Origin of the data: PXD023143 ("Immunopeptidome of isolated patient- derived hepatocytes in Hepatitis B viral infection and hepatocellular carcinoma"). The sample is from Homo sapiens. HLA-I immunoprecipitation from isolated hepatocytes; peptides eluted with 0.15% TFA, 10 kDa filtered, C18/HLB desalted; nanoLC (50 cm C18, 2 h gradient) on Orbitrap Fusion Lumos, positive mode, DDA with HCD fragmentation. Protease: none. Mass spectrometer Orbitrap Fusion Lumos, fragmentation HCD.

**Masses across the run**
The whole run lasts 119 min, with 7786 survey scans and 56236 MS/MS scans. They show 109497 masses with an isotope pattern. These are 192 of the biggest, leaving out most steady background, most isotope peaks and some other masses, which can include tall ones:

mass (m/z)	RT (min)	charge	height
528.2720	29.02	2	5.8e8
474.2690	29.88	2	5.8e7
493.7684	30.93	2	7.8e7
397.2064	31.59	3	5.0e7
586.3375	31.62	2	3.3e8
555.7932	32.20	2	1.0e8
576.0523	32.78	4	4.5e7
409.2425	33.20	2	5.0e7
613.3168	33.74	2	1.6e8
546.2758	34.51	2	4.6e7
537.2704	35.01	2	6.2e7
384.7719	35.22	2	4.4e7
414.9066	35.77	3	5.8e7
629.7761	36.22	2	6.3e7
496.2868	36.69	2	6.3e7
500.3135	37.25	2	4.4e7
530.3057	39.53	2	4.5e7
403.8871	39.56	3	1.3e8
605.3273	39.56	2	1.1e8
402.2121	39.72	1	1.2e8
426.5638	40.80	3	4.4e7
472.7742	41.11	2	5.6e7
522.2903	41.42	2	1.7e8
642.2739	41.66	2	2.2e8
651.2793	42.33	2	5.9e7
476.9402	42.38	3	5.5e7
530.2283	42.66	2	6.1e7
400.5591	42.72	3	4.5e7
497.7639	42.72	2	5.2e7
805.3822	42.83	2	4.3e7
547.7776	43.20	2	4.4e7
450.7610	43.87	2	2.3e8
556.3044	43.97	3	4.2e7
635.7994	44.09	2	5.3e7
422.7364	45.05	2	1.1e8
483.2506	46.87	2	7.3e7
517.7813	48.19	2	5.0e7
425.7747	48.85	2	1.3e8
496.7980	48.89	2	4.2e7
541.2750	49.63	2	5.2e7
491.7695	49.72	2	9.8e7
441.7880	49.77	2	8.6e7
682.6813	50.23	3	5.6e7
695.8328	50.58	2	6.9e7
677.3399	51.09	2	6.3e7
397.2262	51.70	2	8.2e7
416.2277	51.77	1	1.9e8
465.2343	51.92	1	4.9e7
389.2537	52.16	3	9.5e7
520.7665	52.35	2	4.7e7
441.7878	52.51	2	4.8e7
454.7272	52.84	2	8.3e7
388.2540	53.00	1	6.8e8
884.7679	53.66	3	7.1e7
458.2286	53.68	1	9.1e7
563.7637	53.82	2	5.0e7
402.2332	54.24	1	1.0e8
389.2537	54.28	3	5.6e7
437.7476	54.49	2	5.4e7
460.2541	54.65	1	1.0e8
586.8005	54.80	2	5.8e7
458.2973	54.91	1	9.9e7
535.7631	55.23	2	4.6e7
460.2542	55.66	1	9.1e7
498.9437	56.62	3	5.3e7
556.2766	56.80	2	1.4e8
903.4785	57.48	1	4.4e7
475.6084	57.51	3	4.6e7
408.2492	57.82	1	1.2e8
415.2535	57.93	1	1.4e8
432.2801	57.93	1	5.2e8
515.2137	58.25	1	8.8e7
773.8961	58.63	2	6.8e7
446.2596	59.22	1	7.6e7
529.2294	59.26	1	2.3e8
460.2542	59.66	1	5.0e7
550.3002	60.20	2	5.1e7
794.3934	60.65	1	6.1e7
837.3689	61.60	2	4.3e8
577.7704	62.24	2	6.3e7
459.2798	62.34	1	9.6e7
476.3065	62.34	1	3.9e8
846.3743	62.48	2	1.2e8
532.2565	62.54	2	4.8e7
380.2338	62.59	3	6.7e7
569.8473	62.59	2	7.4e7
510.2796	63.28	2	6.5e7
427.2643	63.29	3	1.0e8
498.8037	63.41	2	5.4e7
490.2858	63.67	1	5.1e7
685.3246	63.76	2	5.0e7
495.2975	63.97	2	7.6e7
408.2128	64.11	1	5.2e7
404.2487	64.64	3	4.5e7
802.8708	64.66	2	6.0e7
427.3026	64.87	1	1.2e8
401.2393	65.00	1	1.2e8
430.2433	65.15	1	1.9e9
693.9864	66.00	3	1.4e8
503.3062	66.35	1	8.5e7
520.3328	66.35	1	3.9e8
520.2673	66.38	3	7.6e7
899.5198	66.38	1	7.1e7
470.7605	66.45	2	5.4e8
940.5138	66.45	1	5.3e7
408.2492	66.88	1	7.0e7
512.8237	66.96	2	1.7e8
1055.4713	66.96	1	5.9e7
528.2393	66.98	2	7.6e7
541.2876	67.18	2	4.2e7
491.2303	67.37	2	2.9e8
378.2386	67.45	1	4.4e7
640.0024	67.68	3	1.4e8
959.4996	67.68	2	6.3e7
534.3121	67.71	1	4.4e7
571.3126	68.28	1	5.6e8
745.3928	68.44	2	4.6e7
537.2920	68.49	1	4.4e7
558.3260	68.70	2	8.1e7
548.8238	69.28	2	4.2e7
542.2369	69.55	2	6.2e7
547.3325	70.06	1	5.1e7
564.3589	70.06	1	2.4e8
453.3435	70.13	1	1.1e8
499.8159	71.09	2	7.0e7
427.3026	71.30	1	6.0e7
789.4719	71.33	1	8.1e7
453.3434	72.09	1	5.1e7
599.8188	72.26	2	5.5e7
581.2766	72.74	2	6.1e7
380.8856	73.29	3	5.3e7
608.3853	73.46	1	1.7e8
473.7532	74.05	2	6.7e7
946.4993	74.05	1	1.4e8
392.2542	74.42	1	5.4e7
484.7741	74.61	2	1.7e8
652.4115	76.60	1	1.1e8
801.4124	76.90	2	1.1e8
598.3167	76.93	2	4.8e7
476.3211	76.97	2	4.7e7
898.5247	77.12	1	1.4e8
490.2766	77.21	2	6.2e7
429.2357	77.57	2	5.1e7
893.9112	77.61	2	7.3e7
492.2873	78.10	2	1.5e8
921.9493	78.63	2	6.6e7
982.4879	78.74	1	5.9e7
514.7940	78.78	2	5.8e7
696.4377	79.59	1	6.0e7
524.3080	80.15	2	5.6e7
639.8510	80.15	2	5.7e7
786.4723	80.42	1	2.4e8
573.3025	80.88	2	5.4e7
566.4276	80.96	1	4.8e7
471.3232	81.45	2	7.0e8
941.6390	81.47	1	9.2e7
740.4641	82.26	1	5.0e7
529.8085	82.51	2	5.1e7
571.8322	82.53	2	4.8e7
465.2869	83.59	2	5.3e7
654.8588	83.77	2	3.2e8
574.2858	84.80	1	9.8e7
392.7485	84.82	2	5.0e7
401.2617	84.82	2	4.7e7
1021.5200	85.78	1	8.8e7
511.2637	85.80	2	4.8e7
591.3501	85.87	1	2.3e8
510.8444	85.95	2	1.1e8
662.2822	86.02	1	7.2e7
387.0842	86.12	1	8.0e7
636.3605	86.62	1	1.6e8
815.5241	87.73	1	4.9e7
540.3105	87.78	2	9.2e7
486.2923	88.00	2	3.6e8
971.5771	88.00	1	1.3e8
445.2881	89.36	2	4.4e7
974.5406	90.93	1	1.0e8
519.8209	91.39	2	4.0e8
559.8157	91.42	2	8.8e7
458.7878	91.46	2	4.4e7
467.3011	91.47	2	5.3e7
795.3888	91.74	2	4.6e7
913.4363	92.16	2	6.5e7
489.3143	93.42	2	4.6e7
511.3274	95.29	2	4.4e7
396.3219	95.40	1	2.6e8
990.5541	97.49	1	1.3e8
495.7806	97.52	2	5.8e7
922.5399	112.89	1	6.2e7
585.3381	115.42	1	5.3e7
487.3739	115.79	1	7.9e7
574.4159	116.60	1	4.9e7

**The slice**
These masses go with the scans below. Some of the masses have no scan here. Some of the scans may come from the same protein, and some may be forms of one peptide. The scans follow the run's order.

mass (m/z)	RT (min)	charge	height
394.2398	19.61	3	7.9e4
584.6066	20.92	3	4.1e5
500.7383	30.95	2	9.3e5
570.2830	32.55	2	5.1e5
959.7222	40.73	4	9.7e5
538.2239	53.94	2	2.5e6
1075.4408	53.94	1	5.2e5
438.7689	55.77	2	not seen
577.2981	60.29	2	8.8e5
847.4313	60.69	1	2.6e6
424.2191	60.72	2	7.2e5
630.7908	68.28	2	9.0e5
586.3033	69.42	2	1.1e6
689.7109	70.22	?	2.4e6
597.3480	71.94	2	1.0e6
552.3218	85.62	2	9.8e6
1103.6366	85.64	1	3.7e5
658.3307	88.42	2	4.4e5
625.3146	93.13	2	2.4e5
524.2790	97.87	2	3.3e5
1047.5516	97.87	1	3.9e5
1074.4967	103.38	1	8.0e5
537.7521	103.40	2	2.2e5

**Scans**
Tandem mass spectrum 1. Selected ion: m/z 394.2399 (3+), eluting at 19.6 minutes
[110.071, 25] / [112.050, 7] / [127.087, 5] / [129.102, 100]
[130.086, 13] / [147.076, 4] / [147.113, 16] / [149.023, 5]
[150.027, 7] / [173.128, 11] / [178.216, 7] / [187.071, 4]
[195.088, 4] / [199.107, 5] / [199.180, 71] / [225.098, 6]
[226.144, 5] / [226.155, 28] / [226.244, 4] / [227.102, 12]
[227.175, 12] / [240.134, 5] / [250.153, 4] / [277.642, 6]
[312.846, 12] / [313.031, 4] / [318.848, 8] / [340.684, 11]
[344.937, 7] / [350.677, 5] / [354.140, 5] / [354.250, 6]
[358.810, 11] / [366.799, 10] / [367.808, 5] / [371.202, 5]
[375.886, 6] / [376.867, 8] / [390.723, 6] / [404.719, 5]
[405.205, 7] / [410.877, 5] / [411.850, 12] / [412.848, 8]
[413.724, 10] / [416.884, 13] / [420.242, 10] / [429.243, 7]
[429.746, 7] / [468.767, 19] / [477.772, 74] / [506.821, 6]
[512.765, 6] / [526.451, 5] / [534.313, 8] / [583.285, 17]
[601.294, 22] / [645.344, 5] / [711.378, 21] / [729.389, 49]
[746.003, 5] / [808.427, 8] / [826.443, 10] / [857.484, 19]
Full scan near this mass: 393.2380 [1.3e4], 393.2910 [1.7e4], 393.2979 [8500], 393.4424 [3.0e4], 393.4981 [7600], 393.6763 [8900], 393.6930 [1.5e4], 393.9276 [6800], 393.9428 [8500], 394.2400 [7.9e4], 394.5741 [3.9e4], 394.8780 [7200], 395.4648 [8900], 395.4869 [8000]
Peaks accounted for: 110.071 is Imm-H, 129.102 is y1-H2O, 130.086 is y1-NH3, 147.113 is y1, 199.180 is a2, 225.098 is int SH, 226.155 is int PK, 227.175 is b2, 318.848 is y8+++, 354.140 is int ESH, 354.250 is int PKK, 371.202 is y3, 420.242 is y7-H2O++, 429.243 is y7++, 429.746 is y7++ 13C, 468.767 is y8-H2O++, 477.772 is y8++, 534.313 is y9++, 583.285 is y5-H2O, 601.294 is y5, 711.378 is y6-H2O, 729.389 is y6, 857.484 is y7
Assignment: LLPKKTESHK
Reliability: 0.99
Protein: Histone H2A type 2-C (H2AC20, Q16777) (or a close relative)

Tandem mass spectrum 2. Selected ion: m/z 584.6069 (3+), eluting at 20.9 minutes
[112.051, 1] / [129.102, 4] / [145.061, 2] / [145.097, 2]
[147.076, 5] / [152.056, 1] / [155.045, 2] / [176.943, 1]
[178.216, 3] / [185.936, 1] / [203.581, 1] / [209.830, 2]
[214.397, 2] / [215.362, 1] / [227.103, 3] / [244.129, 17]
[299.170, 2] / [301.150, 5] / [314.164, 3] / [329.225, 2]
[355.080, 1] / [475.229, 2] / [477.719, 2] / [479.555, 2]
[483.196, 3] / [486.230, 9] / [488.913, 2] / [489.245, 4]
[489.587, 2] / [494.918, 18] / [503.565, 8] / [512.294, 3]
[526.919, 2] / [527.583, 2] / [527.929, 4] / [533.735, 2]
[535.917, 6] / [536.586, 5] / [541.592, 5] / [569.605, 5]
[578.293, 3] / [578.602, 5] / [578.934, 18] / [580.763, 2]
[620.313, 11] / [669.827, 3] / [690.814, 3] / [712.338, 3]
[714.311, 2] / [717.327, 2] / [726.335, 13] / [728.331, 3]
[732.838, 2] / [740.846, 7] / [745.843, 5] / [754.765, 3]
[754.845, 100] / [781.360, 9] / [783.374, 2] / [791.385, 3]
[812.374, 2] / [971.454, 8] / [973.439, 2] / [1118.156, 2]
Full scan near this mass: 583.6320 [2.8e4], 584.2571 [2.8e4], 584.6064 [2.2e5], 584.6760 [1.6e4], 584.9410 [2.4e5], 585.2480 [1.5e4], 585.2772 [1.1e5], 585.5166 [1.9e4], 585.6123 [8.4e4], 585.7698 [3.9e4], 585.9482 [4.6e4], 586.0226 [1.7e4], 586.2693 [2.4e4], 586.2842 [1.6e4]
Peaks accounted for: 227.103 is b2-NH3, 244.129 is b2, 301.150 is b3, 477.719 is b9-NH3++, 486.230 is b9++, 503.565 is y14+++, 578.602 is parent-H2O+++, 578.934 is parent-NH3+++, 717.327 is y13-H2O++, 726.335 is y13++, 745.843 is y14-H2O++, 754.845 is y14++, 781.360 is y7, 971.454 is b9
Assignment: KDGWSAQPTCIKSCDI
Reliability: 0.50
Protein: Complement factor H (CFH, P08603), if the peptide is right

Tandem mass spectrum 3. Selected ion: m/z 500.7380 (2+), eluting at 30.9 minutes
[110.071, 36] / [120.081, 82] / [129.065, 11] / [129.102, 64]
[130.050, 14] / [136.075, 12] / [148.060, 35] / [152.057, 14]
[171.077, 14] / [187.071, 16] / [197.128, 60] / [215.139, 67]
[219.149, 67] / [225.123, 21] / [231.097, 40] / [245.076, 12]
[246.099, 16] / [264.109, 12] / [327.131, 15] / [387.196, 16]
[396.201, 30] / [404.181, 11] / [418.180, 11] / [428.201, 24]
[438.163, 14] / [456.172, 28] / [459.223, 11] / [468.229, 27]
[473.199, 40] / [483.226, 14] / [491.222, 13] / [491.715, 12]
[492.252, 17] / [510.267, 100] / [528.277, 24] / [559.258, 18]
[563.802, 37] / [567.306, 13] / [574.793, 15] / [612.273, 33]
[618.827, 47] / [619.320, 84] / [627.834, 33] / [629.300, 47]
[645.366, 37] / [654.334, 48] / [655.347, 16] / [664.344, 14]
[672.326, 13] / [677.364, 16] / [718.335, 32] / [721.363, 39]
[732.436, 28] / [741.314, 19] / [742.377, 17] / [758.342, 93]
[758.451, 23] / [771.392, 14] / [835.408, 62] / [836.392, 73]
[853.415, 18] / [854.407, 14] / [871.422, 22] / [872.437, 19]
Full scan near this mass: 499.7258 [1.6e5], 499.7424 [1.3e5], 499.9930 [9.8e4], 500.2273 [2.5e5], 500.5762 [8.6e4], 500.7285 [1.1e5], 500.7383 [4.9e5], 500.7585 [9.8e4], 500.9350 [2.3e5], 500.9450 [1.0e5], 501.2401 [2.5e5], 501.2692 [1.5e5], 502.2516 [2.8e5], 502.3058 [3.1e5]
Peaks accounted for: 130.050 is y1-H2O, 148.060 is y1, 215.139 is a2, 225.123 is b2-H2O, 245.076 is y2-NH3, 456.172 is y5-NH3, 473.199 is y5, 510.267 is b4-H2O, 528.277 is b4, 612.273 is y6-NH3, 629.300 is y6, 664.344 is b6-H2O, 721.363 is b7-H2O, 741.314 is y7-NH3, 758.342 is y7, 835.408 is b8-H2O, 836.392 is b8-NH3, 853.415 is b8, 854.407 is y8-NH3, 871.422 is y8
Assignment: ELERPGGNE
Reliability: 0.99
Protein: Fibrinogen alpha chain (FGA, P02671)

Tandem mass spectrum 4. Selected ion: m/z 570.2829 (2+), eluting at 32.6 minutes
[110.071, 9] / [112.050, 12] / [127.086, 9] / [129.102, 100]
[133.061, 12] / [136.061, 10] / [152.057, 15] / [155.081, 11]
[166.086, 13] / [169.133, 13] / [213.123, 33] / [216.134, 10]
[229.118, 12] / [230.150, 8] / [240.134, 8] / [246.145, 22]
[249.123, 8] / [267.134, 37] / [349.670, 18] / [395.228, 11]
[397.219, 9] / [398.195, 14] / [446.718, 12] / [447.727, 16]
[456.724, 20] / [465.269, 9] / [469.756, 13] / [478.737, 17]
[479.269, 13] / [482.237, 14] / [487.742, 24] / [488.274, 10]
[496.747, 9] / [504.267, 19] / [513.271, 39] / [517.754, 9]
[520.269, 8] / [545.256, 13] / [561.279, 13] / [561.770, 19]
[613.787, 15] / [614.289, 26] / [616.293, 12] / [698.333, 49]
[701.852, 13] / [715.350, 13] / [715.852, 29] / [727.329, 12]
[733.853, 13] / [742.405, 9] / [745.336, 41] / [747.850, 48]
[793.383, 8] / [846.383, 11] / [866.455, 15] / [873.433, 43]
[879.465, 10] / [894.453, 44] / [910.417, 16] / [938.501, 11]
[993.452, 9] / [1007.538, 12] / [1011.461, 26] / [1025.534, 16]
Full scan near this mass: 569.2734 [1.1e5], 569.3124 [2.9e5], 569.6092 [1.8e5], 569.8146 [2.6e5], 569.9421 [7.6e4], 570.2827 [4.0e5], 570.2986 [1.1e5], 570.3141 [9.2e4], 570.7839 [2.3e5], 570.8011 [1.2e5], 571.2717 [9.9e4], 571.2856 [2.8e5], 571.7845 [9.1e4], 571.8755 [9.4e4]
Peaks accounted for: 166.086 is y1, 213.123 is b2-NH3, 230.150 is b2, 249.123 is y2-H2O, 267.134 is y2, 395.228 is y3, 478.737 is b9-H2O++, 487.742 is b9++, 545.256 is b5, 561.279 is parent-H2O++, 561.770 is parent-NH3++, 616.293 is b6, 727.329 is b7-H2O, 745.336 is b7, 873.433 is b8, 910.417 is y8, 993.452 is y9-H2O, 1011.461 is y9
Assignment: KTEADAEKTF
Reliability: 0.99
Protein: Nucleolin (NCL, P19338)

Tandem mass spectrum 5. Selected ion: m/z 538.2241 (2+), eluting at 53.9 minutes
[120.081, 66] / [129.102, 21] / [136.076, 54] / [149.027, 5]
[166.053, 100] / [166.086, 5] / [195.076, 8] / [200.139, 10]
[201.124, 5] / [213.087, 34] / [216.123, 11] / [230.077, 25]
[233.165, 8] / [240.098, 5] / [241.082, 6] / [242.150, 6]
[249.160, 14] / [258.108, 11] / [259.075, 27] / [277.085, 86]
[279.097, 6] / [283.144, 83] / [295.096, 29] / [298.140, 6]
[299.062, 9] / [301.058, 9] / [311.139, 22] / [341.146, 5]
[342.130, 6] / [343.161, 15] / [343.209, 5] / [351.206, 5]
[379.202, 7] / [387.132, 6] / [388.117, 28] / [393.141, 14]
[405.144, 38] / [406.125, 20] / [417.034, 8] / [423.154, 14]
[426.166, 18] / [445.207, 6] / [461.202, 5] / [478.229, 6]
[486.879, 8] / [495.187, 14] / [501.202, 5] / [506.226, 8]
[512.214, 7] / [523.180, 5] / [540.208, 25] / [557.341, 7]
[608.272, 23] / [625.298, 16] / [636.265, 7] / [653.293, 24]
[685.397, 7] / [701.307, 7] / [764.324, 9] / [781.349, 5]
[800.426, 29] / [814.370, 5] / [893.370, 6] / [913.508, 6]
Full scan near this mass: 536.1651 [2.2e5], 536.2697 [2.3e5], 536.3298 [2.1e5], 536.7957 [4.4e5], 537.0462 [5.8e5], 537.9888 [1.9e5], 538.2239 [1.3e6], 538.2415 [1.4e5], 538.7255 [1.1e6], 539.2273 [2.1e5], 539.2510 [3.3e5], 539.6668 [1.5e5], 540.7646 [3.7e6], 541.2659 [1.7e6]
Peaks accounted for: 120.081 is Imm-F, 136.076 is Imm-Y, 166.053 is y1, 230.077 is int DN, 240.098 is int QE-H2O, 242.150 is int IQ, 258.108 is int QE, 277.085 is y2-H2O, 279.097 is int YD, 283.144 is a2, 295.096 is y2, 311.139 is b2, 343.161 is int DNI, 393.141 is int YDN, 405.144 is y3-H2O, 406.125 is y3-NH3, 423.154 is y3, 426.166 is b3, 506.226 is parent-CH4SO++, 512.214 is a4, 523.180 is b4-NH3, 540.208 is b4, 625.298 is a5, 636.265 is b5-NH3, 653.293 is b5, 701.307 is y6-CH4SO, 764.324 is b6-NH3, 781.349 is b6, 893.370 is b7-NH3
Assignment: FYDNIQEM[Oxidation]
Reliability: 0.99
Protein: Sodium- and chloride-dependent GABA transporter 1 (SLC6A1, P30531)

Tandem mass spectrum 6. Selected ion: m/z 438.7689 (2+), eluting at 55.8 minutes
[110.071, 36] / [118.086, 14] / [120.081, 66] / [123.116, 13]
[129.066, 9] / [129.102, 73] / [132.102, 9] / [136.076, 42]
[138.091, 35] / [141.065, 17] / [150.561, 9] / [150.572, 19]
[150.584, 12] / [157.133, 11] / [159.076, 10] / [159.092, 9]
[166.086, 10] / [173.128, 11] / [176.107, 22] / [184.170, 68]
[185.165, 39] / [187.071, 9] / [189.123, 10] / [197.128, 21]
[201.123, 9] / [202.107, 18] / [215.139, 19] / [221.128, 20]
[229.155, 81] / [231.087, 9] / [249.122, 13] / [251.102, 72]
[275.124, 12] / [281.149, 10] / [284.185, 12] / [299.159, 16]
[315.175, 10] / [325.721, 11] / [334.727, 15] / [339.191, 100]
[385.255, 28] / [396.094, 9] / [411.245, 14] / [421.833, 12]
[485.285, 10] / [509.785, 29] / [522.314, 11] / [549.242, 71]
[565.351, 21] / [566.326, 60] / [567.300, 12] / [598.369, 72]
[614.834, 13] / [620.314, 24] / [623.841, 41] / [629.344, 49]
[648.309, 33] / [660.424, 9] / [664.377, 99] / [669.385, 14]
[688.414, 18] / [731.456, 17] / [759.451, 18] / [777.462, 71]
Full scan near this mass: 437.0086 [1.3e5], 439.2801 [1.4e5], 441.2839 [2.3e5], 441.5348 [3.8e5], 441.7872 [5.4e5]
Peaks accounted for: 118.086 is y1, 136.076 is Imm-Y, 185.165 is a2, 189.123 is y2, 664.377 is y6, 688.414 is b6, 731.456 is a7, 759.451 is b7, 777.462 is y7
Assignment: VLGRVYAV
Reliability: 0.95
Protein: Elongation factor-like GTPase 1 (EFL1, Q7Z2Z2)

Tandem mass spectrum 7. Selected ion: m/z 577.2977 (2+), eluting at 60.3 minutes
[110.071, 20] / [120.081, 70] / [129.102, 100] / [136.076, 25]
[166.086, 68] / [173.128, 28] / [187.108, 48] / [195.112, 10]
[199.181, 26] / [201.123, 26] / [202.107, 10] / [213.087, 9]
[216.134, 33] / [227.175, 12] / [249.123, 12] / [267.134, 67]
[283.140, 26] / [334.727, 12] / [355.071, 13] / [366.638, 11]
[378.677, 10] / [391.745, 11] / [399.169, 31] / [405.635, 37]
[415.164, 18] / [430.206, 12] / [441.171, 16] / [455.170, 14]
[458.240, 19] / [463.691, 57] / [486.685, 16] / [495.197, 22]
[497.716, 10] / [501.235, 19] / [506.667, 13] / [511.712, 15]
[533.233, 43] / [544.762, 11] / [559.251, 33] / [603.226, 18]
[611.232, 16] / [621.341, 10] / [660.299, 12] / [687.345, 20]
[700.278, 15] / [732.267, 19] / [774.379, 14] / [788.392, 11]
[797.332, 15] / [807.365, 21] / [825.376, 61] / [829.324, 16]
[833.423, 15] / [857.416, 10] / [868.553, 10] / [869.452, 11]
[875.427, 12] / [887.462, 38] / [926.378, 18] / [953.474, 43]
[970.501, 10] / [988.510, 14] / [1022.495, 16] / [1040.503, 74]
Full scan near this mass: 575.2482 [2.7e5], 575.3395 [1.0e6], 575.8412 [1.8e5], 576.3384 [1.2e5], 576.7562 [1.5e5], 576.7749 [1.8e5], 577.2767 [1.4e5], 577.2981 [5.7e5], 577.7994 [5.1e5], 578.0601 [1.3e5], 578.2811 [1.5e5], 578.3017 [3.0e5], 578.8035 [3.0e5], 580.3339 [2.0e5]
Peaks accounted for: 120.081 is Imm-F, 166.086 is y1, 173.128 is a2, 201.123 is b2, 249.123 is y2-H2O, 267.134 is y2, 283.140 is int PGQ, 430.206 is int PGQF, 559.251 is int PGQFE, 660.299 is int PGQFET, 807.365 is y7-H2O, 825.376 is y7, 869.452 is b8-H2O, 887.462 is b8, 953.474 is y8, 970.501 is b9-H2O, 988.510 is b9, 1022.495 is y9-H2O, 1040.503 is y9
Assignment: ISKPGQFETF
Reliability: 0.99
Protein: Son of sevenless homolog 2 (SOS2, Q07890)

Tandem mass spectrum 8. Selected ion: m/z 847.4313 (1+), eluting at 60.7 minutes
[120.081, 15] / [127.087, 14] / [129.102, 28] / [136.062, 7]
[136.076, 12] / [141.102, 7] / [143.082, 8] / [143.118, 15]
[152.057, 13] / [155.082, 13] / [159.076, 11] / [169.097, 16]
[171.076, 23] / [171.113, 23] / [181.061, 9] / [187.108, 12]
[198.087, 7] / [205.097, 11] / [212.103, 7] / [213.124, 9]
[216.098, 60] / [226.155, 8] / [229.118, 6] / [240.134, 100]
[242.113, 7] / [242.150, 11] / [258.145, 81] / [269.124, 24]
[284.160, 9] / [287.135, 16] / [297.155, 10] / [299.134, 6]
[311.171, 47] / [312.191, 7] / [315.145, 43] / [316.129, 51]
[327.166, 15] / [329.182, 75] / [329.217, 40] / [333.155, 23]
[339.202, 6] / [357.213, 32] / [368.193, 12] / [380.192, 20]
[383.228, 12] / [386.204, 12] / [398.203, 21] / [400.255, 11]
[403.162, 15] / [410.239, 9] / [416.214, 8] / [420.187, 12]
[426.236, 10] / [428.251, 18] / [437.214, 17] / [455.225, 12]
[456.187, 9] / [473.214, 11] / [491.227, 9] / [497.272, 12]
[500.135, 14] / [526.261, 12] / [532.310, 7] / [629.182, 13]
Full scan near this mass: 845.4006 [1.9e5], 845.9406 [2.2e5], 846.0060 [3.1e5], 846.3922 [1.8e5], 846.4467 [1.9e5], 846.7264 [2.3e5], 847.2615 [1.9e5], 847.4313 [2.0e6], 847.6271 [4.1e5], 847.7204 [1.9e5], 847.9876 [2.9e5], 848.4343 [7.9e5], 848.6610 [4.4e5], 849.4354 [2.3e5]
Peaks accounted for: 187.108 is b2, 205.097 is y1, 258.145 is b3, 315.145 is y2-H2O, 329.217 is a4, 333.155 is y2, 339.202 is b4-H2O, 357.213 is b4, 400.255 is a5, 410.239 is b5-H2O, 420.187 is y3, 428.251 is b5, 473.214 is y4-H2O, 491.227 is y4, 497.272 is b6-H2O
Assignment: VSAVASQW
Reliability: 0.99
Protein: Oxysterol-binding protein-related protein 1 (OSBPL1A, Q9BXW6) (or a close relative)

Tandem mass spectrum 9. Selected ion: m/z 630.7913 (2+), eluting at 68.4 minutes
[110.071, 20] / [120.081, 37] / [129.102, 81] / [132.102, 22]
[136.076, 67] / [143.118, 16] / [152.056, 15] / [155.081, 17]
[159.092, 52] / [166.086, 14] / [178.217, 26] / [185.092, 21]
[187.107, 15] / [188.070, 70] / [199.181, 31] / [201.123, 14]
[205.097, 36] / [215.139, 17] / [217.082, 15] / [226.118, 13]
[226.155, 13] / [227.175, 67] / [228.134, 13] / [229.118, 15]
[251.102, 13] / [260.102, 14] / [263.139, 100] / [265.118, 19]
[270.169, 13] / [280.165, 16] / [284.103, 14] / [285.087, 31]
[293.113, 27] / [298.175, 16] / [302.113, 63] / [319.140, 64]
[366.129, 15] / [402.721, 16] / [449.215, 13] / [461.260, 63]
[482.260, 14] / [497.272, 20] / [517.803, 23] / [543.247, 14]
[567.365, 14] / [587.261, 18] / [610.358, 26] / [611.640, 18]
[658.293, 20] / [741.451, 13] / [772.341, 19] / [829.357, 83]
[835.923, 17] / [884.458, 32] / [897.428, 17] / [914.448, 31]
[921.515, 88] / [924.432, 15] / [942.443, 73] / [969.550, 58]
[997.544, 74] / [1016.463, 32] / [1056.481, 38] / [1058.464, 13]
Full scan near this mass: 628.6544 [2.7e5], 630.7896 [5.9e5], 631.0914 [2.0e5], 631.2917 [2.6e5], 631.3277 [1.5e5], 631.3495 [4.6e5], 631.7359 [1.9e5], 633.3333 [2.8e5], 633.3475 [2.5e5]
Peaks accounted for: 110.071 is Imm-H, 120.081 is Imm-F, 159.092 is Imm-W, 205.097 is y1, 302.113 is y2-NH3, 319.140 is y2, 543.247 is y10-NH3++, 587.261 is b6, 658.293 is b7, 772.341 is b8, 829.357 is b9, 914.448 is a10, 924.432 is b10-H2O, 942.443 is b10, 1056.481 is b11
Assignment: GTHGSFANGINW
Reliability: 0.99
Protein: Ficolin-2 (FCN2, Q15485)

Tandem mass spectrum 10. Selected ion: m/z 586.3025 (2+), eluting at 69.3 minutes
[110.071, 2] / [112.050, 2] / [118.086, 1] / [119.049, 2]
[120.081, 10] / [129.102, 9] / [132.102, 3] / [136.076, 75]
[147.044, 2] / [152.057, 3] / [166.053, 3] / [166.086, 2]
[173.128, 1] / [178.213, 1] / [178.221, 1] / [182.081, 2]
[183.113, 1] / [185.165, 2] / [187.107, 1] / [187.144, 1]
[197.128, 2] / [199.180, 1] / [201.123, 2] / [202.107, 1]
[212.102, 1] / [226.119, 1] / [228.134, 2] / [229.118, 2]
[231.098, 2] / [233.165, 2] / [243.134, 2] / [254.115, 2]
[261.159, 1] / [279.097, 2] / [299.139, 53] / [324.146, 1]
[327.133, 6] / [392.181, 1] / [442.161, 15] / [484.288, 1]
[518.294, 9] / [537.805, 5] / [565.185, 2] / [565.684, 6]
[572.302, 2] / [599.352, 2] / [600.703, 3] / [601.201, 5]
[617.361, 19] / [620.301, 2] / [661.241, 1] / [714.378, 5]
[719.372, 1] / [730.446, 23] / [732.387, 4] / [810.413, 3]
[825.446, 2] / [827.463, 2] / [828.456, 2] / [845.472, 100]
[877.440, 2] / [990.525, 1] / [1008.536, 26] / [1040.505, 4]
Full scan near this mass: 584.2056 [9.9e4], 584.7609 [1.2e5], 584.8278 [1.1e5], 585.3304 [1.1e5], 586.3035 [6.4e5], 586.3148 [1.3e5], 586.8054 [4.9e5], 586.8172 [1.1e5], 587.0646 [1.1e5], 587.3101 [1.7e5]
Peaks accounted for: 132.102 is y1, 136.076 is Imm-Y, 201.123 is int DL-CO, 229.118 is int DL, 231.098 is int TE, 243.134 is y2-H2O, 279.097 is int YD, 299.139 is a2, 327.133 is b2, 392.181 is int YDL, 442.161 is b3, 484.288 is int DLVR, 518.294 is y4, 599.352 is y5-H2O, 617.361 is y5, 730.446 is y6, 810.413 is b6, 827.463 is y7-H2O, 845.472 is y7, 990.525 is y8-H2O, 1008.536 is y8, 1040.505 is b8
Assignment: YYDLVRTEI
Reliability: 0.99
Protein: Son of sevenless homolog 2 (SOS2, Q07890)

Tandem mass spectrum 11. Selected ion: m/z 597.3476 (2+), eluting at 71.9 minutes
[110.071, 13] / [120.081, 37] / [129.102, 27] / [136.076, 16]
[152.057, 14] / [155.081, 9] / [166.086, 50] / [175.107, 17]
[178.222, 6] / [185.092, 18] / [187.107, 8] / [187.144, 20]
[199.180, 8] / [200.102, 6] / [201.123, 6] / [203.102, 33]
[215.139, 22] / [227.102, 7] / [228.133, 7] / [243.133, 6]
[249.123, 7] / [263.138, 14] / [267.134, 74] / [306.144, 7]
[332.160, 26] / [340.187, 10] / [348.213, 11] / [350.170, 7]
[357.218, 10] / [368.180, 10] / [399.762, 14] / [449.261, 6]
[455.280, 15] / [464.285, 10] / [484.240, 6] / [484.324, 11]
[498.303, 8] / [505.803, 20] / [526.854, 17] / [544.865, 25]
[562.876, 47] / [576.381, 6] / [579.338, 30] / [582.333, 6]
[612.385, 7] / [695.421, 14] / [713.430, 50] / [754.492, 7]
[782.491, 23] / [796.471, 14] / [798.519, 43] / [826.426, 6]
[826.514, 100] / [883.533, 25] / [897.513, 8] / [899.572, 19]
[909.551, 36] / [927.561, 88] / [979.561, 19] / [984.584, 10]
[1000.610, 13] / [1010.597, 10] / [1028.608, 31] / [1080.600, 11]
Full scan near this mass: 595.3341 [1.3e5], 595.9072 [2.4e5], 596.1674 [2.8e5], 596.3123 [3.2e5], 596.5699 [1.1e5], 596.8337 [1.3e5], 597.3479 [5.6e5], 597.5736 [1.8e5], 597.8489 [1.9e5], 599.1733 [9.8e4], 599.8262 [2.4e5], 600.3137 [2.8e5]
Peaks accounted for: 120.081 is Imm-F, 166.086 is y1, 175.107 is int TT-CO, 185.092 is int TT-H2O, 187.144 is a2, 203.102 is int TT, 215.139 is b2, 249.123 is y2-H2O, 267.134 is y2, 348.213 is b6-H2O++, 350.170 is y3-H2O, 357.218 is b6++, 368.180 is y3, 455.280 is b8-H2O++, 464.285 is b8++, 484.324 is b4, 505.803 is b9-H2O++, 612.385 is b5, 695.421 is b6-H2O, 713.430 is b6, 798.519 is a7, 826.514 is b7, 899.572 is a8, 909.551 is b8-H2O, 927.561 is b8, 979.561 is y8, 1000.610 is a9, 1010.597 is b9-H2O, 1028.608 is b9, 1080.600 is y9
Assignment: ITLRQTITTF
Reliability: 0.99
Protein: Nuclear receptor coactivator 4 (NCOA4, Q13772)

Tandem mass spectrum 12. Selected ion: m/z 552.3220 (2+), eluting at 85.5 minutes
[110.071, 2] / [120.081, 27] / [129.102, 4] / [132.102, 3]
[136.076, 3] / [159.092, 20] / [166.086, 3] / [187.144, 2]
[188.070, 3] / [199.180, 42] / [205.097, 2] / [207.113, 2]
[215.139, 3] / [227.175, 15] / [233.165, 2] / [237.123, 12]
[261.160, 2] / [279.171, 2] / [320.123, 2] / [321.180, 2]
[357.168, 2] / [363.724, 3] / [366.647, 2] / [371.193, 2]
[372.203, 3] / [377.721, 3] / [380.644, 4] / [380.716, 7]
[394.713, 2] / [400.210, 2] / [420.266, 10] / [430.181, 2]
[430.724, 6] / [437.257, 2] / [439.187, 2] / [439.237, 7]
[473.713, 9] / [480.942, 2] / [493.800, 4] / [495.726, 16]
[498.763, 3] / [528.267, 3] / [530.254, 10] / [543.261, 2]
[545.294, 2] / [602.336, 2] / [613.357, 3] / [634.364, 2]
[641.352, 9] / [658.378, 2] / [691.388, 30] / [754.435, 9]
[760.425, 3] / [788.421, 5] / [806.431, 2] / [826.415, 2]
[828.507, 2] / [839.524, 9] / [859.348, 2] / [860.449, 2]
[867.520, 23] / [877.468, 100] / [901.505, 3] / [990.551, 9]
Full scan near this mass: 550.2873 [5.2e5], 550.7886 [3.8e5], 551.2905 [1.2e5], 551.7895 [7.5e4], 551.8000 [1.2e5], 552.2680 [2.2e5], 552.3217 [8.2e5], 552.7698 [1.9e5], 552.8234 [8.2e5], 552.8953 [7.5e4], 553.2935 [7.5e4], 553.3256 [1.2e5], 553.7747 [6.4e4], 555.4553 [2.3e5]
Peaks accounted for: 120.081 is Imm-F, 159.092 is Imm-W, 199.180 is a2, 227.175 is b2, 233.165 is int LF-CO, 237.123 is y2, 261.160 is int LF, 377.721 is b6++, 400.210 is int WGR, 430.724 is y7-NH3++, 439.237 is y7++, 528.267 is int WGRQ, 634.364 is y5, 691.388 is y6, 754.435 is b6, 839.524 is a7, 860.449 is y7-NH3, 867.520 is b7, 877.468 is y7, 990.551 is y8
Assignment: LLWGRQLFA
Reliability: 0.99
Protein: Haptoglobin-related protein (HPR, P00739)

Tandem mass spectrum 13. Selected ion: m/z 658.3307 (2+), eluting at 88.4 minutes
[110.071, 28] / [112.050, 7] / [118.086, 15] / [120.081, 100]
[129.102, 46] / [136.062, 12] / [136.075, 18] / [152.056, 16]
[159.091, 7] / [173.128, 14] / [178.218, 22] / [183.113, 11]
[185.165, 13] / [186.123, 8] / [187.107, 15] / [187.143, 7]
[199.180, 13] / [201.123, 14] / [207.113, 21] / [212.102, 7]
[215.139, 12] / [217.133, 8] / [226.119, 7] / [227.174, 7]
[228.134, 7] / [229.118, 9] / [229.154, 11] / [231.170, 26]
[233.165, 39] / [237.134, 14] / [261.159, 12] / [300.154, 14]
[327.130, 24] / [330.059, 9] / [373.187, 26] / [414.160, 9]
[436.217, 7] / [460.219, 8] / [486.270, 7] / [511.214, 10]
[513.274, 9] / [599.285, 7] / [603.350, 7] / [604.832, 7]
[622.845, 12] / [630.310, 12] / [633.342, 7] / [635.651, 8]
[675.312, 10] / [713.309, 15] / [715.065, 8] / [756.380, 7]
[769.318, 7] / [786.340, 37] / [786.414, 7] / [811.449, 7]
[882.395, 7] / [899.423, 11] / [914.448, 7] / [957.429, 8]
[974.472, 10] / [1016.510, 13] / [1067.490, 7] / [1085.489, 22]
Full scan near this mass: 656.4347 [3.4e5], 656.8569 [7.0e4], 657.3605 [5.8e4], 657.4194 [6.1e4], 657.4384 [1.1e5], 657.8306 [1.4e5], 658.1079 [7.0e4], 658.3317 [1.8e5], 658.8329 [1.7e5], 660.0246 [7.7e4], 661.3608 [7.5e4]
Peaks accounted for: 118.086 is y1, 120.081 is Imm-F, 231.170 is y2, 300.154 is b3, 327.130 is int PND, 373.187 is int PFQ, 414.160 is int PNDS, 460.219 is int SPFQ, 486.270 is int PFQI, 511.214 is int PNDSP, 603.350 is y5, 713.309 is b7, 957.429 is b9, 1016.510 is y9, 1085.489 is b10
Assignment: ADIPNDSPFQIV
Reliability: 0.90
Protein: Arginase-1 (ARG1, P05089)

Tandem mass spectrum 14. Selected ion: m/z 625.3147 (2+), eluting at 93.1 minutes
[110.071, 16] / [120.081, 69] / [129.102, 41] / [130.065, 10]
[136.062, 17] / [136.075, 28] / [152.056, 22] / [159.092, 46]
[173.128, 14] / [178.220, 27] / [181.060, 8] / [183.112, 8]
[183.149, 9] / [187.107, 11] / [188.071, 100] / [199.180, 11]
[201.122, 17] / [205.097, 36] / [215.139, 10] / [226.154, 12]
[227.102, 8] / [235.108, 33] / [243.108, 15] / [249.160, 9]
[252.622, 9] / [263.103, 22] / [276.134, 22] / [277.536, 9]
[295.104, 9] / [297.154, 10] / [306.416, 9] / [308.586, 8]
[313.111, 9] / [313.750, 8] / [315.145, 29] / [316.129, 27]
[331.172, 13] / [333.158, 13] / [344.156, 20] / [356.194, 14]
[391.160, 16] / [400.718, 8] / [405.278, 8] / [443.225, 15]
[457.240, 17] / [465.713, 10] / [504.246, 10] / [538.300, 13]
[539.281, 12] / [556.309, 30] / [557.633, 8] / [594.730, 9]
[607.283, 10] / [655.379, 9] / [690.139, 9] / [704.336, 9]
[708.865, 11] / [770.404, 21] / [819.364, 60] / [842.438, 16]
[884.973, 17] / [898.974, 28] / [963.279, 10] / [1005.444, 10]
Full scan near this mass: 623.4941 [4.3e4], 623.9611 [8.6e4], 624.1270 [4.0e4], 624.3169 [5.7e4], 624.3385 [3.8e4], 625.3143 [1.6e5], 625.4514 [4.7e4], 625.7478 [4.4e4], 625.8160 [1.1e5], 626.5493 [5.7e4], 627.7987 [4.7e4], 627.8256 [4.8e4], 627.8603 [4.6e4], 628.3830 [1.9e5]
Peaks accounted for: 120.081 is Imm-F, 159.092 is Imm-W, 173.128 is a2, 183.112 is b2-H2O, 201.122 is b2, 205.097 is y1, 297.154 is b3-H2O, 315.145 is y2-H2O, 316.129 is y2-NH3, 333.158 is y2, 344.156 is int TNQ, 356.194 is int NQL, 391.160 is int DFQ, 443.225 is b4, 457.240 is int TNQL, 538.300 is b5-H2O, 539.281 is b5-NH3, 556.309 is b5, 655.379 is b6, 770.404 is b7
Assignment: VTNQLVDFQW
Reliability: 0.99
Protein: COMM domain-containing protein 6 (COMMD6, Q7Z4G1)

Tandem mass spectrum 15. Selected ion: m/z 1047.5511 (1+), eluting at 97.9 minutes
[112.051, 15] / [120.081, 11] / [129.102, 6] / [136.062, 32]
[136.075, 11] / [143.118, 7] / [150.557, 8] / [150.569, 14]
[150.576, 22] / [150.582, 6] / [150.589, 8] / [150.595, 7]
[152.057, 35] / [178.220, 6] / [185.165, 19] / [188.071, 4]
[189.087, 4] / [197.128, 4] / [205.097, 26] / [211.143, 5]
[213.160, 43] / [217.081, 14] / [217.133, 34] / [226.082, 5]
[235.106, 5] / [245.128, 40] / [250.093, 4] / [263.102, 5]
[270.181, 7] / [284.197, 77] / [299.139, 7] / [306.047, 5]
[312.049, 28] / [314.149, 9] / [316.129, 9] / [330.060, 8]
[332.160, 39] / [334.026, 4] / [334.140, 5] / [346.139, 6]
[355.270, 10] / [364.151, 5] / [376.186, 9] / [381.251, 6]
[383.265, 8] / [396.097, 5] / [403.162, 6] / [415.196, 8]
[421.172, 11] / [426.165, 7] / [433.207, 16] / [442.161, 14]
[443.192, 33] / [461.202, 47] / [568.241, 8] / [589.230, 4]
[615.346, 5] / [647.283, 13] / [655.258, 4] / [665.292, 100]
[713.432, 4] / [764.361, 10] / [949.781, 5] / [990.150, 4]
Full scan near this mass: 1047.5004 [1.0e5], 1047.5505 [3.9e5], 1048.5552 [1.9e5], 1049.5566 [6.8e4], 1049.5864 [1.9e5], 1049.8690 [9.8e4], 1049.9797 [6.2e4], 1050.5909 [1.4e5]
Peaks accounted for: 120.081 is Imm-F, 185.165 is a2, 205.097 is y1, 213.160 is b2, 270.181 is int VAV, 284.197 is b3, 314.149 is int PFS-H2O, 316.129 is y2-H2O, 332.160 is int PFS, 334.140 is y2, 346.139 is int FSE-H2O, 355.270 is a4, 364.151 is int FSE, 383.265 is b4, 403.162 is y3-H2O, 421.172 is y3, 461.202 is int PFSE, 568.241 is y4, 647.283 is y5-H2O, 665.292 is y5, 764.361 is y6
Assignment: IVAVPFSEW
Reliability: 0.99
Protein: Nuclear receptor coactivator 4 (NCOA4, Q13772)

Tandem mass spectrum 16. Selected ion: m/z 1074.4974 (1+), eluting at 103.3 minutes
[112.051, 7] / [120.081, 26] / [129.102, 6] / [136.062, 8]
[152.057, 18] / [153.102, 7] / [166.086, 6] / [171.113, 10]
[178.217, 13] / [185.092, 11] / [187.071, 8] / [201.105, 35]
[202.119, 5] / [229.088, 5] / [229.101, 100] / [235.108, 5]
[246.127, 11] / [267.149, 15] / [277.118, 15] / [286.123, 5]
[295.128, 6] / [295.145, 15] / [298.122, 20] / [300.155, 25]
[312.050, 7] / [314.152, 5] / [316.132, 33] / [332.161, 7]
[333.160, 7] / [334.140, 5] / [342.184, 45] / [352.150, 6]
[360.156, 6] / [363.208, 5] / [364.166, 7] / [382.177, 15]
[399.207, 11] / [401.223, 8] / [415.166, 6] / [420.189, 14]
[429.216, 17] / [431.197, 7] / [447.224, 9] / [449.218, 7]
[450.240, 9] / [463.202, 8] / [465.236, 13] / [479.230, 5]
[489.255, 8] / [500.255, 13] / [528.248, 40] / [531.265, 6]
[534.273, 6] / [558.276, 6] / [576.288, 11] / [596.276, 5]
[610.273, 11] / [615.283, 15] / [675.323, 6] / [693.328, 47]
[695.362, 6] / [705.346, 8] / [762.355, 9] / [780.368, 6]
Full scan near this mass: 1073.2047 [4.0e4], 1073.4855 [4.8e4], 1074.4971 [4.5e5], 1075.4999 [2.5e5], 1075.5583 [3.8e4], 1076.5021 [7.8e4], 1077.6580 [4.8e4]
Peaks accounted for: 120.081 is Imm-F, 166.086 is y1, 267.149 is a2, 277.118 is y2-H2O, 295.128 is y2, 295.145 is b2, 298.122 is int SPM-H2O, 300.155 is int LGE, 314.152 is int FSP-H2O, 316.132 is int SPM, 332.161 is int FSP, 334.140 is y3-H2O, 342.184 is int PML, 352.150 is y3, 382.177 is b3, 399.207 is int PMLG, 429.216 is int SPML, 431.197 is int MLGE, 447.224 is y4-H2O, 463.202 is int FSPM, 465.236 is y4, 479.230 is b4, 528.248 is int PMLGE, 596.276 is y5, 610.273 is b5, 675.323 is y6-H2O, 693.328 is y6, 705.346 is b6-H2O, 780.368 is b7
Assignment: FFSPMLGEF
Reliability: 0.99
Protein: Fibrinogen alpha chain (FGA, P02671)

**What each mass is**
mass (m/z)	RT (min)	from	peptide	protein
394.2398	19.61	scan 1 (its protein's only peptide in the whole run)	LLPKKTESHK	H2AC20 (or a close relative) (rests on one peptide)
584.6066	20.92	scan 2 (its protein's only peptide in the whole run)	KDGWSAQPTCIKSCDI (uncertain)	CFH, if the peptide is right (rests on one peptide)
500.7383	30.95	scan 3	ELERPGGNE	FGA
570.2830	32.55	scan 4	KTEADAEKTF	NCL
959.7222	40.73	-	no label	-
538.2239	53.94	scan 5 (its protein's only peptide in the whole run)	FYDNIQEM[Oxidation]	SLC6A1 (rests on one peptide)
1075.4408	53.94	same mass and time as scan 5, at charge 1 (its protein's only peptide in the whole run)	FYDNIQEM[Oxidation]	SLC6A1 (rests on one peptide)
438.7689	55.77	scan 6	VLGRVYAV	EFL1
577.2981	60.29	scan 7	ISKPGQFETF	SOS2
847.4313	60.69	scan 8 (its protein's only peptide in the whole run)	VSAVASQW	OSBPL1A (or a close relative) (rests on one peptide)
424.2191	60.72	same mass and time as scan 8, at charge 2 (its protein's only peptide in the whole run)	VSAVASQW	OSBPL1A (or a close relative) (rests on one peptide)
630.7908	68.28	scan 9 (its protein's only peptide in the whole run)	GTHGSFANGINW	FCN2 (rests on one peptide)
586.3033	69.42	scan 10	YYDLVRTEI	SOS2
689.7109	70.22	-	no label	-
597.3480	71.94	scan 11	ITLRQTITTF	NCOA4
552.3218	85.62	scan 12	LLWGRQLFA	HPR
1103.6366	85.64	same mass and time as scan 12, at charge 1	LLWGRQLFA	HPR
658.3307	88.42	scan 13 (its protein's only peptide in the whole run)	ADIPNDSPFQIV	ARG1 (rests on one peptide)
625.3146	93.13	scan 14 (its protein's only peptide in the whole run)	VTNQLVDFQW	COMMD6 (rests on one peptide)
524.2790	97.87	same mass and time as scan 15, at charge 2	IVAVPFSEW	NCOA4
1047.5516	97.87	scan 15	IVAVPFSEW	NCOA4
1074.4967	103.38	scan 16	FFSPMLGEF	FGA
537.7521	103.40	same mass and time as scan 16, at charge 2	FFSPMLGEF	FGA

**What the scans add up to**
- Scans 3 and 16: 2 peptides of Fibrinogen alpha chain (FGA, P02671). These scans cover residues 260-268 and 532-540 of its 866 residues.
- Scans 7 and 10: 2 peptides of Son of sevenless homolog 2 (SOS2, Q07890). These scans cover residues 199-207 and 763-772 of its 1332 residues.
- Scans 11 and 15: 2 peptides of Nuclear receptor coactivator 4 (NCOA4, Q13772). These scans cover residues 145-154 and 196-204 of its 614 residues.